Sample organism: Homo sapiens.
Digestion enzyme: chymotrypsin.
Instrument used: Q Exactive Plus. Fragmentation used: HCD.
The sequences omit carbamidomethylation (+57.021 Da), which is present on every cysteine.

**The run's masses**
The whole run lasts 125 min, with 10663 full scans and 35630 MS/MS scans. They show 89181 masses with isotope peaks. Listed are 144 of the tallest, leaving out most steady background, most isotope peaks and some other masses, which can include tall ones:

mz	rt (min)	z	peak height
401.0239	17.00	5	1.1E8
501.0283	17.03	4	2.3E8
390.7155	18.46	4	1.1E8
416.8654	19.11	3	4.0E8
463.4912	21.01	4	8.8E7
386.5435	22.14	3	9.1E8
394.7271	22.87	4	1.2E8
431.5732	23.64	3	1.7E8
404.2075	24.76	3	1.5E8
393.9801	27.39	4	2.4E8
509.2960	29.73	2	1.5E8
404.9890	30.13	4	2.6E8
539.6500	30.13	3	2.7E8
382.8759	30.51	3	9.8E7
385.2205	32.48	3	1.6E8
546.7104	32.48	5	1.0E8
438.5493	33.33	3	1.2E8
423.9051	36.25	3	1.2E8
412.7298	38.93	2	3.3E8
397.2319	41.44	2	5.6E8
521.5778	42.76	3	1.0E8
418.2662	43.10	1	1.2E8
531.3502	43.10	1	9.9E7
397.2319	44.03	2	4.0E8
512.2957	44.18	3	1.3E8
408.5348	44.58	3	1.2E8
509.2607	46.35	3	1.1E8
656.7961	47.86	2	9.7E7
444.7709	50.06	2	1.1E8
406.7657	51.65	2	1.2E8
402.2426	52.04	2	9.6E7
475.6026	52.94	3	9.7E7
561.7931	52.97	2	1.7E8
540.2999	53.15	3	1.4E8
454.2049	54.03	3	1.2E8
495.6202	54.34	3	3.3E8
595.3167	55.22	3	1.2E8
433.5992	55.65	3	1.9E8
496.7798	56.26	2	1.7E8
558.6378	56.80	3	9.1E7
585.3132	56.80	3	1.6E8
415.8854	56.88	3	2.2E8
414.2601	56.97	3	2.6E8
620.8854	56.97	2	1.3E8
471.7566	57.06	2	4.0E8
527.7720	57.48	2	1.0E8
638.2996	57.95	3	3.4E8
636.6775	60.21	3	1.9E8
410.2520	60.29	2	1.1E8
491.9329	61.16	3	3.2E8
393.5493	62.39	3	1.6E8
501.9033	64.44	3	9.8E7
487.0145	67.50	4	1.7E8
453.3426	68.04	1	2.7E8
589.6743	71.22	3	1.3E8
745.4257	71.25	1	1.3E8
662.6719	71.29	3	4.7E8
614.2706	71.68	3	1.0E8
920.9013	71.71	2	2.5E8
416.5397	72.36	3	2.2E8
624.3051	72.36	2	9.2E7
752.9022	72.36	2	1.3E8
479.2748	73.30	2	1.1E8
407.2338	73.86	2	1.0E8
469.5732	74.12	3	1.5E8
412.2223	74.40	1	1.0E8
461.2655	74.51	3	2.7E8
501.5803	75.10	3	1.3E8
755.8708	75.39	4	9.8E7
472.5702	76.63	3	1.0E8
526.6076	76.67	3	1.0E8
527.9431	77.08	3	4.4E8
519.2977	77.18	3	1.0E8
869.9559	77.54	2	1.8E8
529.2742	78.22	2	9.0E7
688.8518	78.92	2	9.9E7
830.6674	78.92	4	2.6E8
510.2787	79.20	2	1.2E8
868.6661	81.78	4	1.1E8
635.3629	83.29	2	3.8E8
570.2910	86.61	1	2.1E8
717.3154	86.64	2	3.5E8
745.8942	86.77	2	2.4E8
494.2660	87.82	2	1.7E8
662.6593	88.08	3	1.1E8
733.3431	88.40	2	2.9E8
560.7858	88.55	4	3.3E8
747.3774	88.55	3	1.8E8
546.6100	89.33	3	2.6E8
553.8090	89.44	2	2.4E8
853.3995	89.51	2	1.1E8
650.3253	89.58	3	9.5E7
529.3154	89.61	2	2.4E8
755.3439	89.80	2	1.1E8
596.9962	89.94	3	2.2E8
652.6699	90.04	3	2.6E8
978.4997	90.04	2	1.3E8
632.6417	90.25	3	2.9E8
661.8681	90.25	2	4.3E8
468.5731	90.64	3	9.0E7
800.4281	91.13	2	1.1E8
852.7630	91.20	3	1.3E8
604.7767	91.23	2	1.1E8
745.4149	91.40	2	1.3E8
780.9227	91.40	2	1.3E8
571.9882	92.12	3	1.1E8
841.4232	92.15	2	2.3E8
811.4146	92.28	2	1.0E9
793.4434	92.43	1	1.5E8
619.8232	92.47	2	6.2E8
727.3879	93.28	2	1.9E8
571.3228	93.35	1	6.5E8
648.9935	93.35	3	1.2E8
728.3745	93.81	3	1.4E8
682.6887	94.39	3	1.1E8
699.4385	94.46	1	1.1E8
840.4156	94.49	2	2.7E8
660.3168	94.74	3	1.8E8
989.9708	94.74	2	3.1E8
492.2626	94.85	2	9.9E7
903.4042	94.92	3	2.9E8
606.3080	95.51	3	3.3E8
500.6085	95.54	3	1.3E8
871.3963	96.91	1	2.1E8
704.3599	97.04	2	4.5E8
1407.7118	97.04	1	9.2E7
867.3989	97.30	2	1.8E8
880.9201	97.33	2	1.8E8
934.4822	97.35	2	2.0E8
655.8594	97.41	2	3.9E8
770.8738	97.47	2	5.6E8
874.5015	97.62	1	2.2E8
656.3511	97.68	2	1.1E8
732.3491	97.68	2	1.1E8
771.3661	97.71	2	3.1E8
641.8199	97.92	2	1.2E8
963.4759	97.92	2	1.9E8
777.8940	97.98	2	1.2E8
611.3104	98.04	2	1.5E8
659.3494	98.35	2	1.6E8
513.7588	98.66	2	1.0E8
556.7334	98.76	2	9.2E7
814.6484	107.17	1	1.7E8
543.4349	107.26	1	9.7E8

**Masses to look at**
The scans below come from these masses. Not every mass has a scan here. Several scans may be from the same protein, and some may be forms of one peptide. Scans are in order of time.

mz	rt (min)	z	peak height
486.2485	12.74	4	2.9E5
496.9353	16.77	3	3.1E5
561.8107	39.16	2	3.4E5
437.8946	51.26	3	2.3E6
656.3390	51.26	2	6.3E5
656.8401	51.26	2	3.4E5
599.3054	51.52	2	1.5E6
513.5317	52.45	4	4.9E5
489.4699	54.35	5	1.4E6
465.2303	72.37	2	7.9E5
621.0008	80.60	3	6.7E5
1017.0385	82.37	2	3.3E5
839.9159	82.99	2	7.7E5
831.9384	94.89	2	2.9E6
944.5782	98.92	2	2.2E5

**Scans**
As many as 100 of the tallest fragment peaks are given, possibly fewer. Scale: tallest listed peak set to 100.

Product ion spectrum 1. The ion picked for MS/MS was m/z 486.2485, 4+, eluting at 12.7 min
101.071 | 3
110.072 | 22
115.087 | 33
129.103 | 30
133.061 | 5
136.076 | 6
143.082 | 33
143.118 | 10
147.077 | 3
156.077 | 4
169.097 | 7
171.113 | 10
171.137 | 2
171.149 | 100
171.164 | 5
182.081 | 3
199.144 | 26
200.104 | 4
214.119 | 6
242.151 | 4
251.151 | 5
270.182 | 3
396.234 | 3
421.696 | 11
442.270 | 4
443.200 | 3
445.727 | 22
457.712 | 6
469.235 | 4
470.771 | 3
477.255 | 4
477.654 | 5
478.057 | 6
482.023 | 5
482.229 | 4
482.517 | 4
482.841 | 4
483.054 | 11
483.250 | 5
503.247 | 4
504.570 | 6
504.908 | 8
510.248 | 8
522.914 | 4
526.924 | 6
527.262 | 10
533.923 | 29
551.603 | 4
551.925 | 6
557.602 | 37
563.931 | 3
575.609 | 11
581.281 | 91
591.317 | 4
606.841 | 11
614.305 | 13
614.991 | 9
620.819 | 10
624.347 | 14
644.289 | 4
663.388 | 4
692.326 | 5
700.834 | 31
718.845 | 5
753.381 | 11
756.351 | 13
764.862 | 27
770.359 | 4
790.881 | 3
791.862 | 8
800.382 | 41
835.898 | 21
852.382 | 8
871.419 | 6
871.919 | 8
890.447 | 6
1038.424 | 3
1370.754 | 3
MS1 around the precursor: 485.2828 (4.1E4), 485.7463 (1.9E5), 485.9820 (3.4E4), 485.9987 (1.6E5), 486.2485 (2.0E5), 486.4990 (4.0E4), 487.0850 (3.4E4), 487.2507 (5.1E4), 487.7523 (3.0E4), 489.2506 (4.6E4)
Likeliest peptide: VVAAAQCGRHHEKRASY picked at isotope +2
Confidence: 0.99
Runners-up: -
Peak identities:
a2	171.149
y15(3+)	581.281
y13(2+)	800.382
y14(3+)	557.602
internal AA	143.082
internal AA-CO	115.087
y11(2+)	700.834
y13(3+)	533.923
y12(2+)	764.862
b2	199.144
y7(2+)	445.727
imm. H	110.072
y14(2+)	835.898
y5	624.347
y12-NH3(2+)	756.351
y16(3+)	614.305
internal VA	171.113
y10(2+)	620.819
internal VA-CO	143.118
y13-NH3(2+)	791.862
y15(2+) 13C	871.919
y12(3+)	510.248
y15(2+)	871.419
internal AAA	214.119
imm. Y	136.076
y7	890.447
y11-NH3(2+)	692.326
internal AQ	200.104
internal VAA	242.151
imm. Q	101.071
y1	182.081
b3	270.182

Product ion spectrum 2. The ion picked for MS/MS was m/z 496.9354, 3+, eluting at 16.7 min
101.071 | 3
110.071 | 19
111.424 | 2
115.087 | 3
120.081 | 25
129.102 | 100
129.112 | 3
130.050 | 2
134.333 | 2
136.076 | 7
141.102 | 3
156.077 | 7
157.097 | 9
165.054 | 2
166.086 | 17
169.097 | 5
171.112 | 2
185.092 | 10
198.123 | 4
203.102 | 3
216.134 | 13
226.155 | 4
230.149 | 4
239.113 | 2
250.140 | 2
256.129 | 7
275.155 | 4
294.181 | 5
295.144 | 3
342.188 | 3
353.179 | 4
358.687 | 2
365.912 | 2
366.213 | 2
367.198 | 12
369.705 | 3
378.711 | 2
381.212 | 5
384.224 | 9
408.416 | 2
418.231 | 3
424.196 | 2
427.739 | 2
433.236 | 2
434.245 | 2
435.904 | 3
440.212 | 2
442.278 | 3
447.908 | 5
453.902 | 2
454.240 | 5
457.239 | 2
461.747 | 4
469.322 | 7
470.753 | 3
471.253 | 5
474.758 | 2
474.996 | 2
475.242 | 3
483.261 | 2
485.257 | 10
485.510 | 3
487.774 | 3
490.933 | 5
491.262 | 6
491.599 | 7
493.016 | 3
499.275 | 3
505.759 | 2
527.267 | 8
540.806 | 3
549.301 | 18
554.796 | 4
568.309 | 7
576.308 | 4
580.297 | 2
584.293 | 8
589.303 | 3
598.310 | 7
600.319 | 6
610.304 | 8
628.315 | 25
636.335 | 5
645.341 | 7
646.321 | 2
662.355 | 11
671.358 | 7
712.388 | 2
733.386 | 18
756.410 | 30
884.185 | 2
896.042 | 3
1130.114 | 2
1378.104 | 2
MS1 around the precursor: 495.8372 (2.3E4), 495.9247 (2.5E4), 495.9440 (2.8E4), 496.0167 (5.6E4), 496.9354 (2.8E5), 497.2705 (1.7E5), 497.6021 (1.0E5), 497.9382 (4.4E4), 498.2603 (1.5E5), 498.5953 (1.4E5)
Likeliest peptide: ANRNATKPSPASKF
Confidence: 0.99
Runners-up: -
Peak identities:
b7	756.410
b6	628.315
imm. F	120.081
y7	733.386
y5	549.301
y1	166.086
y7(2+)	367.198
b13(2+)	662.355
internal PASK	384.224
b6-H2O	610.304
b5	527.267
b12(2+)	598.310
internal PSPASK	568.309
internal SPA	256.129
parent-NH3(3+) 13C	491.599
a6	600.319
parent-NH3(3+)	491.262
parent-H2O(3+)	490.933
y6	636.335
y2	294.181
y3	381.212
b11(2+)	554.796
internal PSPA	353.179
b9-H2O(2+)	461.747
y5(2+)	275.155
b8-H2O(2+)	418.231
imm. R	129.112
b9(2+)	470.753
b3	342.188
b12-H2O(2+)	589.303
b7-H2O(2+)	369.705
a5	499.275
b7(2+)	378.711
internal PSPAS	440.212
y7-NH3(2+)	358.687
y4-H2O	434.245

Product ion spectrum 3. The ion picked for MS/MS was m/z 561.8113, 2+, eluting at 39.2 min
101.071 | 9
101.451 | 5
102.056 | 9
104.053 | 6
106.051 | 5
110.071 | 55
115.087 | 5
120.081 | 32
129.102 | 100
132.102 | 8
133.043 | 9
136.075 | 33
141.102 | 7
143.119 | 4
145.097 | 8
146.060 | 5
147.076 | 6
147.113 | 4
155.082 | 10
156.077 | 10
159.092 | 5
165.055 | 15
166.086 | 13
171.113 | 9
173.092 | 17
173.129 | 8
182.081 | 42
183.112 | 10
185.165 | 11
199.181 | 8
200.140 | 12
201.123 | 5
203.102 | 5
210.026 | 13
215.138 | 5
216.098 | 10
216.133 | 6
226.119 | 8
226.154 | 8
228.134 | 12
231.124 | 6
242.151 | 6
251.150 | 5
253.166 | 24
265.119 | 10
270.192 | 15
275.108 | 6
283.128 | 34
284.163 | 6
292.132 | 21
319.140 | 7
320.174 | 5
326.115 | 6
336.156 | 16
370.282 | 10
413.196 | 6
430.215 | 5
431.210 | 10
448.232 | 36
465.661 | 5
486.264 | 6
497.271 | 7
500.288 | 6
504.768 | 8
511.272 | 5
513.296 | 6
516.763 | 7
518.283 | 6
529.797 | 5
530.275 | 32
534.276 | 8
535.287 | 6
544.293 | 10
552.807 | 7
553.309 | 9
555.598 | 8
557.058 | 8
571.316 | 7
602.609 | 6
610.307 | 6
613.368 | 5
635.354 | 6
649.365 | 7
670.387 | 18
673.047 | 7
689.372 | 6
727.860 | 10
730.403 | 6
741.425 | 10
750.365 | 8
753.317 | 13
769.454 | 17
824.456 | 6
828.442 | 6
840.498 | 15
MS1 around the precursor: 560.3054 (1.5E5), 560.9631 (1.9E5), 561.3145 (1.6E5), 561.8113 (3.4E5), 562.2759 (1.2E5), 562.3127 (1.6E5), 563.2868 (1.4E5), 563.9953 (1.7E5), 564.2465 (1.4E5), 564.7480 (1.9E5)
Likeliest peptide: LNSKGAVVATY
Confidence: 0.99
Runners-up: -
Peak identities:
y1	182.081
y2	283.128
imm. Y	136.075
b7	670.387
b8	769.454
y3-H2O	336.156
b9	840.498
a2	200.140
b2	228.134
y2-H2O	265.119
b6-H2O	553.309
parent-H2O(2+)	552.807
b6	571.316
b5	500.288

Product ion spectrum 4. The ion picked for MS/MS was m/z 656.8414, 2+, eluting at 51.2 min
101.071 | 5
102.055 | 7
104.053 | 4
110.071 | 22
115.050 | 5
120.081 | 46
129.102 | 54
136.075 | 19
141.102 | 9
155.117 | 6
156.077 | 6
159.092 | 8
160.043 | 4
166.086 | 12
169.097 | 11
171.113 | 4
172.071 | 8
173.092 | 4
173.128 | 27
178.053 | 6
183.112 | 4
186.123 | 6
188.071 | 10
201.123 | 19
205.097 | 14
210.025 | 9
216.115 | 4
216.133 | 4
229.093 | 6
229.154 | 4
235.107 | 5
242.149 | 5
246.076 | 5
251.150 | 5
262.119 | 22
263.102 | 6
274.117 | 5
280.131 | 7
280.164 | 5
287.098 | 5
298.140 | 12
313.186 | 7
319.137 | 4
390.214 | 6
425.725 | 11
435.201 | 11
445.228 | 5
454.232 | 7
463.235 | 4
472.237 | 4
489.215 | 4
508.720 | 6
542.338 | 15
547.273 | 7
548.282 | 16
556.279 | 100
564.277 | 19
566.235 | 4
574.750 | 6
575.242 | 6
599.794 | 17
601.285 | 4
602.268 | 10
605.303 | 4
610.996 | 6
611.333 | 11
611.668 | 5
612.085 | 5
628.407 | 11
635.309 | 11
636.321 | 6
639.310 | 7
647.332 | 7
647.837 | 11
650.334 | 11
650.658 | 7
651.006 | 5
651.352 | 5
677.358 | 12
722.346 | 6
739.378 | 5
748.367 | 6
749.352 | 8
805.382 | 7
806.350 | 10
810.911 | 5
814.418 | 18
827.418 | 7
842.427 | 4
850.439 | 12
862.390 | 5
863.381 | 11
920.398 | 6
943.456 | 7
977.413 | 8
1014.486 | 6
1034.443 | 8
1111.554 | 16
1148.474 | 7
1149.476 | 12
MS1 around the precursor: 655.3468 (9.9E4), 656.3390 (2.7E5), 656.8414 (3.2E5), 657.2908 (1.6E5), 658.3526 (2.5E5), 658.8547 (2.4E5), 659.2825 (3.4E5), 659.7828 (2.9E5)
Likeliest peptide: LSPAEHISSKGW picked at isotope +1
Confidence: 0.99
Runners-up: -
Peak identities:
y10(2+)	556.279
a2	173.128
imm. H	110.071
y2	262.119
y5	564.277
b2	201.123
y7	814.418
y11(2+)	599.794
internal PAEHI	548.282
y10	1111.554
y1	205.097
y6	677.358
internal PAE	298.140
b6	635.309
internal PAEH	435.201
parent-H2O(2+) 13C	647.837
imm. W	159.092
y8	943.456
imm. E	102.055
y10-H2O(2+)	547.273
internal PAE-H2O	280.131
parent-H2O(2+)	647.332
y3	390.214
y9	1014.486
b3-H2O	280.164
y8(2+)	472.237
b2-H2O	183.112
y8-H2O(2+)	463.235

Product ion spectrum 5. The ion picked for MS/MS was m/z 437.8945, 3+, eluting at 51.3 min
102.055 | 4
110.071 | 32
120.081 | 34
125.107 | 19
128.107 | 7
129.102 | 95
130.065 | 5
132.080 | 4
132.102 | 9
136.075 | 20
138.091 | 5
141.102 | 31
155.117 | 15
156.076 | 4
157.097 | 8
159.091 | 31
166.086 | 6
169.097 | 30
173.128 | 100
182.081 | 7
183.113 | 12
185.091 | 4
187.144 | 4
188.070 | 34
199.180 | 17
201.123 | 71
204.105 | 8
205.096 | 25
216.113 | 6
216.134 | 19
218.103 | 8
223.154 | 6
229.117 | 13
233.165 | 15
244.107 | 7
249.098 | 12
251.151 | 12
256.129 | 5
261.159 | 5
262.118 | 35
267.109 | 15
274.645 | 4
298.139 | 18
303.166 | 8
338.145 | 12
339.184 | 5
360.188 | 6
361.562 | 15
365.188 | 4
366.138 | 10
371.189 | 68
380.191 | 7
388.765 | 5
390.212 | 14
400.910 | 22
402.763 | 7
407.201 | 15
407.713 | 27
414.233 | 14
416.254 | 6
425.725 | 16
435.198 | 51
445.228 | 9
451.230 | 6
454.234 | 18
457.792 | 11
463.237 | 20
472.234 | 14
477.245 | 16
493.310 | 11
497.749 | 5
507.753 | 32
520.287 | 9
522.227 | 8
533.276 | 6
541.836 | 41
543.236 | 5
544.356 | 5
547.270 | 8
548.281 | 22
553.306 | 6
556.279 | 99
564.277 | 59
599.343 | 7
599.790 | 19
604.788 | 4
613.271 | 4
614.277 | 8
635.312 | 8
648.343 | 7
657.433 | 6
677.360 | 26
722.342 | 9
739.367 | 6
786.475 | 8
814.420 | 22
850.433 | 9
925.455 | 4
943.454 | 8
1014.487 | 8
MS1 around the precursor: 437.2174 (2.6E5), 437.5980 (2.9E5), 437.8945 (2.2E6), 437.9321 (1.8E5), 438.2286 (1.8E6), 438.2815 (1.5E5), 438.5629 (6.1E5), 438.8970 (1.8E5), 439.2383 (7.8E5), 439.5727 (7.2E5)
Likeliest peptide: LSPAEHISSKGW
Confidence: 0.99
Runners-up: -
Peak identities:
a2	173.128
y10(2+)	556.279
b2	201.123
y10(3+)	371.189
y5	564.277
internal PAEH	435.198
y2	262.118
y9(2+)	507.753
imm. H	110.071
imm. W	159.091
internal PA-CO	141.102
internal PA	169.097
y7(2+)	407.713
y6	677.360
y1	205.096
internal PAEHI	548.281
y7	814.420
y11(2+)	599.790
internal SK	216.134
internal PAE	298.139
y4	477.245
internal EH	267.109
y8(2+)	472.234
y3	390.212
b2-H2O	183.113
internal AEH	338.145
internal EH-H2O	249.098
internal HI	251.151
internal SSK	303.166
internal SP-CO	157.097
b6	635.312
y8	943.454
y10-H2O(2+)	547.270
y2-H2O	244.107
internal EHI	380.191
internal SSKG	360.188
internal AEHI	451.230
internal HI-CO	223.154
y6(2+)	339.184
internal SPA	256.129
y8-H2O	925.455
imm. E	102.055
internal SP	185.091

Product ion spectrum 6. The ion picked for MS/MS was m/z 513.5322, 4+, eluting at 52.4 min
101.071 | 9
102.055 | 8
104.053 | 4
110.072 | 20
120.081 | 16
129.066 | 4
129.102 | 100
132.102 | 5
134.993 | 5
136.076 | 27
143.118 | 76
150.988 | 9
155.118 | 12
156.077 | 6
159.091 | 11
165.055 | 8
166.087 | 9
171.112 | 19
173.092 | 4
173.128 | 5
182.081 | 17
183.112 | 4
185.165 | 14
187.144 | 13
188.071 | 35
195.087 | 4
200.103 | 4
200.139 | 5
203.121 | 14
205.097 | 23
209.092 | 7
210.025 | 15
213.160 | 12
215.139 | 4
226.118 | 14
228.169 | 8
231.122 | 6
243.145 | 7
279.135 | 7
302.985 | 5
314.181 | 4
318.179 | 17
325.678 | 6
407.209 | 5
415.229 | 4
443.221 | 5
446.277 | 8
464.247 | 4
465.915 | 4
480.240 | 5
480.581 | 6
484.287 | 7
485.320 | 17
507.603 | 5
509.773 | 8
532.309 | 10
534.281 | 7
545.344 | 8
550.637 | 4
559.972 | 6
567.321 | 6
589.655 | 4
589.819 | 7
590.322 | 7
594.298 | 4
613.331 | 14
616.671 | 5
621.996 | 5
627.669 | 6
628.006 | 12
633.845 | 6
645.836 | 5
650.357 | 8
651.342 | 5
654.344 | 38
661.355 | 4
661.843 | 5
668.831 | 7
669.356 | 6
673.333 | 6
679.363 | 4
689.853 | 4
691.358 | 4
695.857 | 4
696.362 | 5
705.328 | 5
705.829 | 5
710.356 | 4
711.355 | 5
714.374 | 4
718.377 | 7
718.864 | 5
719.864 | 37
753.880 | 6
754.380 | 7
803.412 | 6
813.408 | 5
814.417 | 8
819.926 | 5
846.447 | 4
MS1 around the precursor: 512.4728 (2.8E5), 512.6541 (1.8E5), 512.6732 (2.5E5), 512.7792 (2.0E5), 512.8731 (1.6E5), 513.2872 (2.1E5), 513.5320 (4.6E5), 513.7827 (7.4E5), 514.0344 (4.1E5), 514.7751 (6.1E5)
Likeliest peptide: no peptide assigned

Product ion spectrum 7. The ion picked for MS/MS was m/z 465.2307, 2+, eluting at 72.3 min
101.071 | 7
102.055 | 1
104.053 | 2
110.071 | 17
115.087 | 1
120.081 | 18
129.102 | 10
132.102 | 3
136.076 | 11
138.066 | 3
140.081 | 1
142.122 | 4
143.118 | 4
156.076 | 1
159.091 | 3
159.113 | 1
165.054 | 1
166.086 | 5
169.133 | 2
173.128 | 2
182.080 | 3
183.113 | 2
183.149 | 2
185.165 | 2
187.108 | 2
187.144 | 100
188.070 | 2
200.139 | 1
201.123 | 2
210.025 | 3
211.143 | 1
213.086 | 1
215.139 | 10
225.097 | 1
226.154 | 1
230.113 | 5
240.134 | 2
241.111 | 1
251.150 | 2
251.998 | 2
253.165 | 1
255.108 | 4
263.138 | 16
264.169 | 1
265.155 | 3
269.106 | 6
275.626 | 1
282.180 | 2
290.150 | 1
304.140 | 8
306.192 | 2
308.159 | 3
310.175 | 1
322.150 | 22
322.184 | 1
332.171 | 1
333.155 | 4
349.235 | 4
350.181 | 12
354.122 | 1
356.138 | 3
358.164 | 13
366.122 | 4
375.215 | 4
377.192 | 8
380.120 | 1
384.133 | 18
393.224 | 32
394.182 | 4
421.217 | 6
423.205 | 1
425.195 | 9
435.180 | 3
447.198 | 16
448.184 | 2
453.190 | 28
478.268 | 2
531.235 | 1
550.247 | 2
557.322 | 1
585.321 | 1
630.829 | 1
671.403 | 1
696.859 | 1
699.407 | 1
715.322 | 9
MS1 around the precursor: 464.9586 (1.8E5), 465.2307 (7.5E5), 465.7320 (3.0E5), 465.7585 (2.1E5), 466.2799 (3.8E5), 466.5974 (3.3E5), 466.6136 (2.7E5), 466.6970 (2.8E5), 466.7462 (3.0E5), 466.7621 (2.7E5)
Likeliest peptide: TIPSHMPF
Confidence: 0.99
Runners-up: -
Peak identities:
a2	187.144
internal PSHM	453.190
internal PSH	322.150
imm. F	120.081
imm. H	110.071
y2	263.138
y6(2+)	358.164
b2	215.139
y6	715.322
internal PSH-H2O	304.140
y1	166.086
y3	394.182
internal SHM	356.138
imm. M	104.053
internal PSHMP	550.247
y4	531.235

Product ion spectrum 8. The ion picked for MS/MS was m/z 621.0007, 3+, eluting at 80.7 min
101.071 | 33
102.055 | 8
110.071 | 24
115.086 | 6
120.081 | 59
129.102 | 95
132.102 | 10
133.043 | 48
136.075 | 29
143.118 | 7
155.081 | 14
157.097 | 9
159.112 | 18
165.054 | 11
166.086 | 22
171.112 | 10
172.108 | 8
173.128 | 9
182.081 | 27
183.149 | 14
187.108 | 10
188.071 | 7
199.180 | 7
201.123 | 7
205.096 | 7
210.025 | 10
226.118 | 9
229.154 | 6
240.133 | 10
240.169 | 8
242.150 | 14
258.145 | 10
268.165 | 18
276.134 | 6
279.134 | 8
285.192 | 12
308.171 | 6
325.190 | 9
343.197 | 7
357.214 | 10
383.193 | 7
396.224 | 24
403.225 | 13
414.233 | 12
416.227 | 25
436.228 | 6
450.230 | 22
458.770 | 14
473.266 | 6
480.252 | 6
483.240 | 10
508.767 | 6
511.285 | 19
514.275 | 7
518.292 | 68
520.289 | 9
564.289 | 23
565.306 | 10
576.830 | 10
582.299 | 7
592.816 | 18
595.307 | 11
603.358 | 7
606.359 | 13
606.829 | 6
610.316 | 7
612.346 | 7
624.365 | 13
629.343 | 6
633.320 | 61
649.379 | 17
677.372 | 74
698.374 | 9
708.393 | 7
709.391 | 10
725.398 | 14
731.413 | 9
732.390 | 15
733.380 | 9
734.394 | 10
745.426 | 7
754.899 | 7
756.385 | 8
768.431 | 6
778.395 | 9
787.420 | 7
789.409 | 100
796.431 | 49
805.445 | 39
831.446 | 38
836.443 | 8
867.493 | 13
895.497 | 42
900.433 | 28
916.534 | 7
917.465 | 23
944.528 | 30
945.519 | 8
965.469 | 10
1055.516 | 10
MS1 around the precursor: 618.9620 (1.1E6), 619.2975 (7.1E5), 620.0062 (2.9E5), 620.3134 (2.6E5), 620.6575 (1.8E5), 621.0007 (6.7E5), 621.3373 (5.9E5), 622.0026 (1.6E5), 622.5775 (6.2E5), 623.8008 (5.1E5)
Likeliest peptide: LQQHGIPGLQGVDTREL
Confidence: 0.99
Runners-up: -
Peak identities:
y7	789.409
b6	677.372
y4	518.292
y5	633.320
b8	831.446
imm. Q	101.071
b9	944.528
y8-NH3	900.433
b8(2+)	416.227
internal PGLQ	396.224
imm. H	110.071
b5	564.289
y8	917.465
y8-H2O(2+)	450.230
y11(2+)	592.816
internal GIP	268.165
a6	649.379
y6	732.390
b2	242.150
b11(2+)	565.306
y1	132.102
imm. E	102.055
a9	916.534
internal QHGI	436.228
internal HGI	308.171

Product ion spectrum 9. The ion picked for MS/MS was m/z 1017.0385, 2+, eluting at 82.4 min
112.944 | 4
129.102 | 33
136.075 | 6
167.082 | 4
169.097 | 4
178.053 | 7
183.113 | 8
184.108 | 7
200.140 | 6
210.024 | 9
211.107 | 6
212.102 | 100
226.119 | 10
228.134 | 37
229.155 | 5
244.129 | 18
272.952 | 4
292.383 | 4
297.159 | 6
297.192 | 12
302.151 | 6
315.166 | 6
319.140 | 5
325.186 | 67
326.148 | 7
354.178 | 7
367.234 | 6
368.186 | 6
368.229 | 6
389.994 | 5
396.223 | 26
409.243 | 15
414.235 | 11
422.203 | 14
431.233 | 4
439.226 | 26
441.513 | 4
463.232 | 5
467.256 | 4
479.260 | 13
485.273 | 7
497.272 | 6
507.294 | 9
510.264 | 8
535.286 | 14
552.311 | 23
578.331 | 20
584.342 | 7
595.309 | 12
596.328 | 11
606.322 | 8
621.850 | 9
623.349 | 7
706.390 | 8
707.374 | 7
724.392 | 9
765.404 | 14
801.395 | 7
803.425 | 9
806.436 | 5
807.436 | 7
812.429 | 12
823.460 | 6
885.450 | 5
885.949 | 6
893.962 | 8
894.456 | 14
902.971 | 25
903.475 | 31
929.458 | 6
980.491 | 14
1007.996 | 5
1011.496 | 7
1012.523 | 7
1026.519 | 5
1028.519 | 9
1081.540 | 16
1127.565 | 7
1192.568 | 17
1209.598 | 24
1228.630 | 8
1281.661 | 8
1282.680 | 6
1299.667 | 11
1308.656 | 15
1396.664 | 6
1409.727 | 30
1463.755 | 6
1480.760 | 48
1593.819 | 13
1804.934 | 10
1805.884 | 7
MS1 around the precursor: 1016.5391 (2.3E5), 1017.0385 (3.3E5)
Likeliest peptide: INPNIATVQTSQGLADKVY picked at isotope +1
Confidence: 0.98
Runners-up: -
Peak identities:
internal NP	212.102
b3	325.186
y14	1480.760
b2	228.134
y17(2+) 13C	903.475
y13	1409.727
internal PNIA	396.223
b4	439.226
y17(2+)	902.971
y11	1209.598
b5	552.311
internal DK	244.129
y11-NH3	1192.568
y10	1081.540
y3	409.243
y12	1308.656
y9	980.491
y17-NH3(2+)	894.456
b5-NH3	535.286
b4-NH3	422.203
y7	765.404
y15	1593.819
y5	595.309
a3	297.192
internal ADKV	414.235
y17	1804.934
b7	724.392
y17-H2O(2+)	893.962
b6-NH3	606.322
b7-H2O	706.390
internal NP-CO	184.108
b6	623.349
b8-NH3 13C	807.436
b7-NH3	707.374
b2-NH3	211.107
internal PNIAT	497.272
a2	200.140
imm. Y	136.075
b8	823.460
y14-NH3	1463.755
internal ADK	315.166
b8-NH3	806.436

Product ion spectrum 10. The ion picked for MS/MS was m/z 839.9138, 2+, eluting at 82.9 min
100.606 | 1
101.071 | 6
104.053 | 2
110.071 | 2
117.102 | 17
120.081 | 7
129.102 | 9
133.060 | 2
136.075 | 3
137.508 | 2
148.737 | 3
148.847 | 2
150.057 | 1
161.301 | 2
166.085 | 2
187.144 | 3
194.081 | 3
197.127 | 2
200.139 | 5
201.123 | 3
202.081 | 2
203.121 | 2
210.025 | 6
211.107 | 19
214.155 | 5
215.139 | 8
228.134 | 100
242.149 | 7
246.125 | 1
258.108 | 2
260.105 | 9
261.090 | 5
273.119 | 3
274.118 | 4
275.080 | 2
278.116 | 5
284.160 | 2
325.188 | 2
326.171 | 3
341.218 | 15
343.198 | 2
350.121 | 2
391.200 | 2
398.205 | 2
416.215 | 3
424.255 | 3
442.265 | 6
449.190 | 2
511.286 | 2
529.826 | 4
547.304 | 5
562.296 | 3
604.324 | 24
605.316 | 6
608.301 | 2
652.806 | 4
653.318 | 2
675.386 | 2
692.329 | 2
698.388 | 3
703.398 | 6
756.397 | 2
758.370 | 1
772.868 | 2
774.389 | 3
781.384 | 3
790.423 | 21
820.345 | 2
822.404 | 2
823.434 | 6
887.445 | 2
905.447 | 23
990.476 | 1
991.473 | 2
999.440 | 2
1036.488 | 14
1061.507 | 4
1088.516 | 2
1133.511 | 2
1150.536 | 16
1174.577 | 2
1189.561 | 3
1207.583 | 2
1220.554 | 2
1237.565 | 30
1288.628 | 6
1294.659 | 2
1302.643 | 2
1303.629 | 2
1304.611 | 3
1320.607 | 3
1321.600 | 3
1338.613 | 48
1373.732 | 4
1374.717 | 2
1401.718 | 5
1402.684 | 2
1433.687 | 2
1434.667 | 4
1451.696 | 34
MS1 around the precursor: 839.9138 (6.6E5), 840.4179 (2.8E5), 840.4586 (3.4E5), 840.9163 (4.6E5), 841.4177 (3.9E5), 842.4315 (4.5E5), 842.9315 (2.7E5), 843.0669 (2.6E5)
Likeliest peptide: VQITSNMDSVGRIQM
Confidence: 0.99
Runners-up: -
Peak identities:
b2	228.134
y12	1338.613
y13	1451.696
y11	1237.565
y5	604.324
y8	905.447
y7	790.423
b2-NH3	211.107
y10	1150.536
b3	341.218
y9	1036.488
y2-H2O	260.105
internal IT	215.139
internal QI	242.149
b12	1288.628
imm. Q	101.071
b4	442.265
a2	200.139
y2-NH3	261.090
y2	278.116
y4	547.304
internal QI-CO	214.155
b13	1401.718
y13-NH3	1434.667
y12-H2O 13C	1321.600
y12-H2O	1320.607
b4-H2O	424.255
internal ITSN	416.215
internal IT-CO	187.144
internal QIT	343.198
b5-H2O	511.286
y10-NH3	1133.511
internal QIT-H2O	325.188
y8-H2O	887.445
internal SN	202.081
internal IT-H2O	197.127
y13-H2O	1433.687
y3	391.200
imm. M	104.053
y1	150.057

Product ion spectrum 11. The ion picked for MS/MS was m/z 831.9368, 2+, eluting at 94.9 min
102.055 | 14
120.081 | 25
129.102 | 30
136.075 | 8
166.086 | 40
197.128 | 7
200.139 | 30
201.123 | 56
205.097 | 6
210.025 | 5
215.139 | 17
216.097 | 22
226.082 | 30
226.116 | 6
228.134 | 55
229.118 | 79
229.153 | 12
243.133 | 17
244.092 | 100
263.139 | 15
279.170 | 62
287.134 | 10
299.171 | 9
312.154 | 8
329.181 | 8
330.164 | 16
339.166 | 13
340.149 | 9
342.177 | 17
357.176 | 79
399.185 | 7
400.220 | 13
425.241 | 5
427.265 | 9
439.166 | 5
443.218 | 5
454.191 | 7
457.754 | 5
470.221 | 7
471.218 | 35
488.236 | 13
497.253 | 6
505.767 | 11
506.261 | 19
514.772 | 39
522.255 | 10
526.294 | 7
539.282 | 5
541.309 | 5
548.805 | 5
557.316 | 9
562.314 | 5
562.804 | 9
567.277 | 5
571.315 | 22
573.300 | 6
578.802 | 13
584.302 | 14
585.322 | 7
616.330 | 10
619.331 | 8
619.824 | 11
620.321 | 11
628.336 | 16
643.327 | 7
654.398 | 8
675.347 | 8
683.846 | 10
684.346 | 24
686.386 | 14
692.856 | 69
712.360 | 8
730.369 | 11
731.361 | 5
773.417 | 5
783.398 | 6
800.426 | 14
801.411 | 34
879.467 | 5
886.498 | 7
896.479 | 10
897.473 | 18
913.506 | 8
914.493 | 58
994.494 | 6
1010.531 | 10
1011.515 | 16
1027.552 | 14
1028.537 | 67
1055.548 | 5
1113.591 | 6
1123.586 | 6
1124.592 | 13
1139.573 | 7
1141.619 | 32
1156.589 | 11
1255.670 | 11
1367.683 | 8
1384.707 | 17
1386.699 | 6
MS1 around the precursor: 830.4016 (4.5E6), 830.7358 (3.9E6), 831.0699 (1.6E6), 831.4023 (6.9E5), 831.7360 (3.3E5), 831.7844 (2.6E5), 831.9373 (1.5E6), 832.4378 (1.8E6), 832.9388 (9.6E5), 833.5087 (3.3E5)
Likeliest peptide: VETSAKNAININELF
Confidence: 0.99
Runners-up: -
Peak identities:
internal NE	244.092
b2	229.118
b7-NH3(2+)	357.176
b13(2+)	692.856
b10	1028.537
y2	279.170
b9	914.493
a2	201.123
internal IN	228.134
y1	166.086
b10(2+)	514.772
internal NINE	471.218
b8	801.411
b11	1141.619
internal NE-H2O	226.082
internal AK	200.139
imm. F	120.081
b13-NH3(2+)	684.346
internal NE-CO	216.097
b11(2+)	571.315
b10-NH3(2+)	506.261
b9-NH3	897.473
internal NIN	342.177
internal EL	243.133
internal EL-CO	215.139
b13	1384.707
b10-NH3	1011.515
b3	330.164
b12(2+)	628.336
imm. E	102.055
b11-NH3	1124.592
b5	488.236
b12-NH3(2+) 13C	620.321
b10-H2O(2+)	505.767
b7	730.369
b12-NH3(2+)	619.824
b12	1255.670
b9-H2O	896.479
b13-H2O(2+)	683.846
y4	522.255
b6	616.330
b10-H2O	1010.531
internal KNAI	427.265
internal NAI	299.171
b11-NH3(2+)	562.804
b3-H2O	312.154
b13-NH3	1367.683
b12-H2O(2+)	619.331
b7-H2O	712.360
b5-H2O	470.221
a9	886.498
b4-H2O	399.185
b8-H2O	783.398
b11-H2O(2+)	562.314
a8	773.417
b9(2+)	457.754

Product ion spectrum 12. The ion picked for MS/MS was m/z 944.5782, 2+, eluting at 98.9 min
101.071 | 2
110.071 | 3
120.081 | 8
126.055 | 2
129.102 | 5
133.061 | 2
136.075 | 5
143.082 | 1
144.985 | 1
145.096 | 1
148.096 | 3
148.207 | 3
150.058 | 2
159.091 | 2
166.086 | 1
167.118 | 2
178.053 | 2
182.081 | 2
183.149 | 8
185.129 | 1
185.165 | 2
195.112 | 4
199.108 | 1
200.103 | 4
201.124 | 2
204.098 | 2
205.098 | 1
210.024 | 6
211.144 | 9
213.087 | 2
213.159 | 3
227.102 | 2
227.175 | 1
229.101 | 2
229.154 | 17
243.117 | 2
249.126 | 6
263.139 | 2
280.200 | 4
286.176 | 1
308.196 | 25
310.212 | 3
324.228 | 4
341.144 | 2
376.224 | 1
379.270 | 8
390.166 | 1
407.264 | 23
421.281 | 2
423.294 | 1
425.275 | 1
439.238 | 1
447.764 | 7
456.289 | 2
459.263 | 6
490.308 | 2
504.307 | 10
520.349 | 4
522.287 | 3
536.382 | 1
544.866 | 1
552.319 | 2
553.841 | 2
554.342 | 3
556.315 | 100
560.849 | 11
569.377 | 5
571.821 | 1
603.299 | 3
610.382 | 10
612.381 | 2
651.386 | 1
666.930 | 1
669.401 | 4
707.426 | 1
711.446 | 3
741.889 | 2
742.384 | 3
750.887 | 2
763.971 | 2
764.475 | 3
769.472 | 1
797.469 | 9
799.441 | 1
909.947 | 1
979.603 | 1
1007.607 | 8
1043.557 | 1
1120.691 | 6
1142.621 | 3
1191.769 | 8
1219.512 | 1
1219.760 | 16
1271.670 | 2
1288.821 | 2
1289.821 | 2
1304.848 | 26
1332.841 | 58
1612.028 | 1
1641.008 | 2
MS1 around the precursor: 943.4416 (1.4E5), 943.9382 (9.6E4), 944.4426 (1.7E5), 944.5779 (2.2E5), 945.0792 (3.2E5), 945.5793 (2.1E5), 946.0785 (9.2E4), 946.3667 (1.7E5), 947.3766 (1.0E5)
Likeliest peptide: TRVVLPMPILVLPPIVM
Confidence: 0.99
Runners-up: -
Peak identities:
y5	556.315
b12	1332.841
a12	1304.848
internal LPP	308.196
internal VLPP	407.264
b11	1219.760
b10(2+)	560.849
b9(2+)	504.307
b11(2+)	610.382
b7	797.469
internal LP	211.144
b9	1007.607
a11	1191.769
internal LP-CO	183.149
b8(2+)	447.764
b10	1120.691
y2	249.126
y4	459.263
b5	569.377
internal PP	195.112
y6	669.401
internal PIL	324.228
internal VLP	310.212
internal VL	213.159
y1	150.058
internal VL-CO	185.165
internal LPPI	421.281
internal PMPIL	552.319
b4	456.289
b14(2+)	763.971
internal PM	229.101
internal PP-CO	167.118
internal LPMP	439.238
a7	769.472
internal PILV	423.294
internal PMPILV	651.386
internal PILVL	536.382
b12(2+)	666.930
internal IL	227.175

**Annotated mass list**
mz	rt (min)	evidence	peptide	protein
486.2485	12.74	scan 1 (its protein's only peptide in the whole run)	VVAAAQCGRHHEKRASY picked at isotope +2	NIT1 (rests on one peptide)
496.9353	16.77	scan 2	ANRNATKPSPASKF	SFXN5
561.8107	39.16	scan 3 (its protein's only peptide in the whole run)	LNSKGAVVATY	NIT1 (rests on one peptide)
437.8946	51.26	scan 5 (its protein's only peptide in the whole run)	LSPAEHISSKGW	PECR (rests on one peptide)
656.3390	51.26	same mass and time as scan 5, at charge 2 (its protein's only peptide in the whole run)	LSPAEHISSKGW	PECR (rests on one peptide)
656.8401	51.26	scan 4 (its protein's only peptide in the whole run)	LSPAEHISSKGW picked at isotope +1	PECR (rests on one peptide)
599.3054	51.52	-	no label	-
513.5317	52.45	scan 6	no label	-
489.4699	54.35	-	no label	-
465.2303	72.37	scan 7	TIPSHMPF	CAD
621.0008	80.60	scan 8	LQQHGIPGLQGVDTREL	CAD
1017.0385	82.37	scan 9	INPNIATVQTSQGLADKVY picked at isotope +1	CAD
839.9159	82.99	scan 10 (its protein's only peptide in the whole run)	VQITSNMDSVGRIQM	GNB4 (rests on one peptide)
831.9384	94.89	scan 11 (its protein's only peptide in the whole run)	VETSAKNAININELF	RAB22A (rests on one peptide)
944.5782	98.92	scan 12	TRVVLPMPILVLPPIVM	SFXN5

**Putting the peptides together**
- Scans 1 and 3: 2 peptides of Deaminated glutathione amidase (NIT1, Q86X76). These scans cover residues 149-159 and 253-269 of its 327 residues.
- Scans 2 and 12: 2 peptides of Sideroflexin-5 (SFXN5, Q8TD22). These scans cover residues 150-163 and 255-271 of its 340 residues.
- Scans 7, 8 and 9: 3 peptides of Multifunctional protein CAD (CAD, P27708). These scans cover residues 108-124, 433-451 and 1759-1766 of its 2225 residues.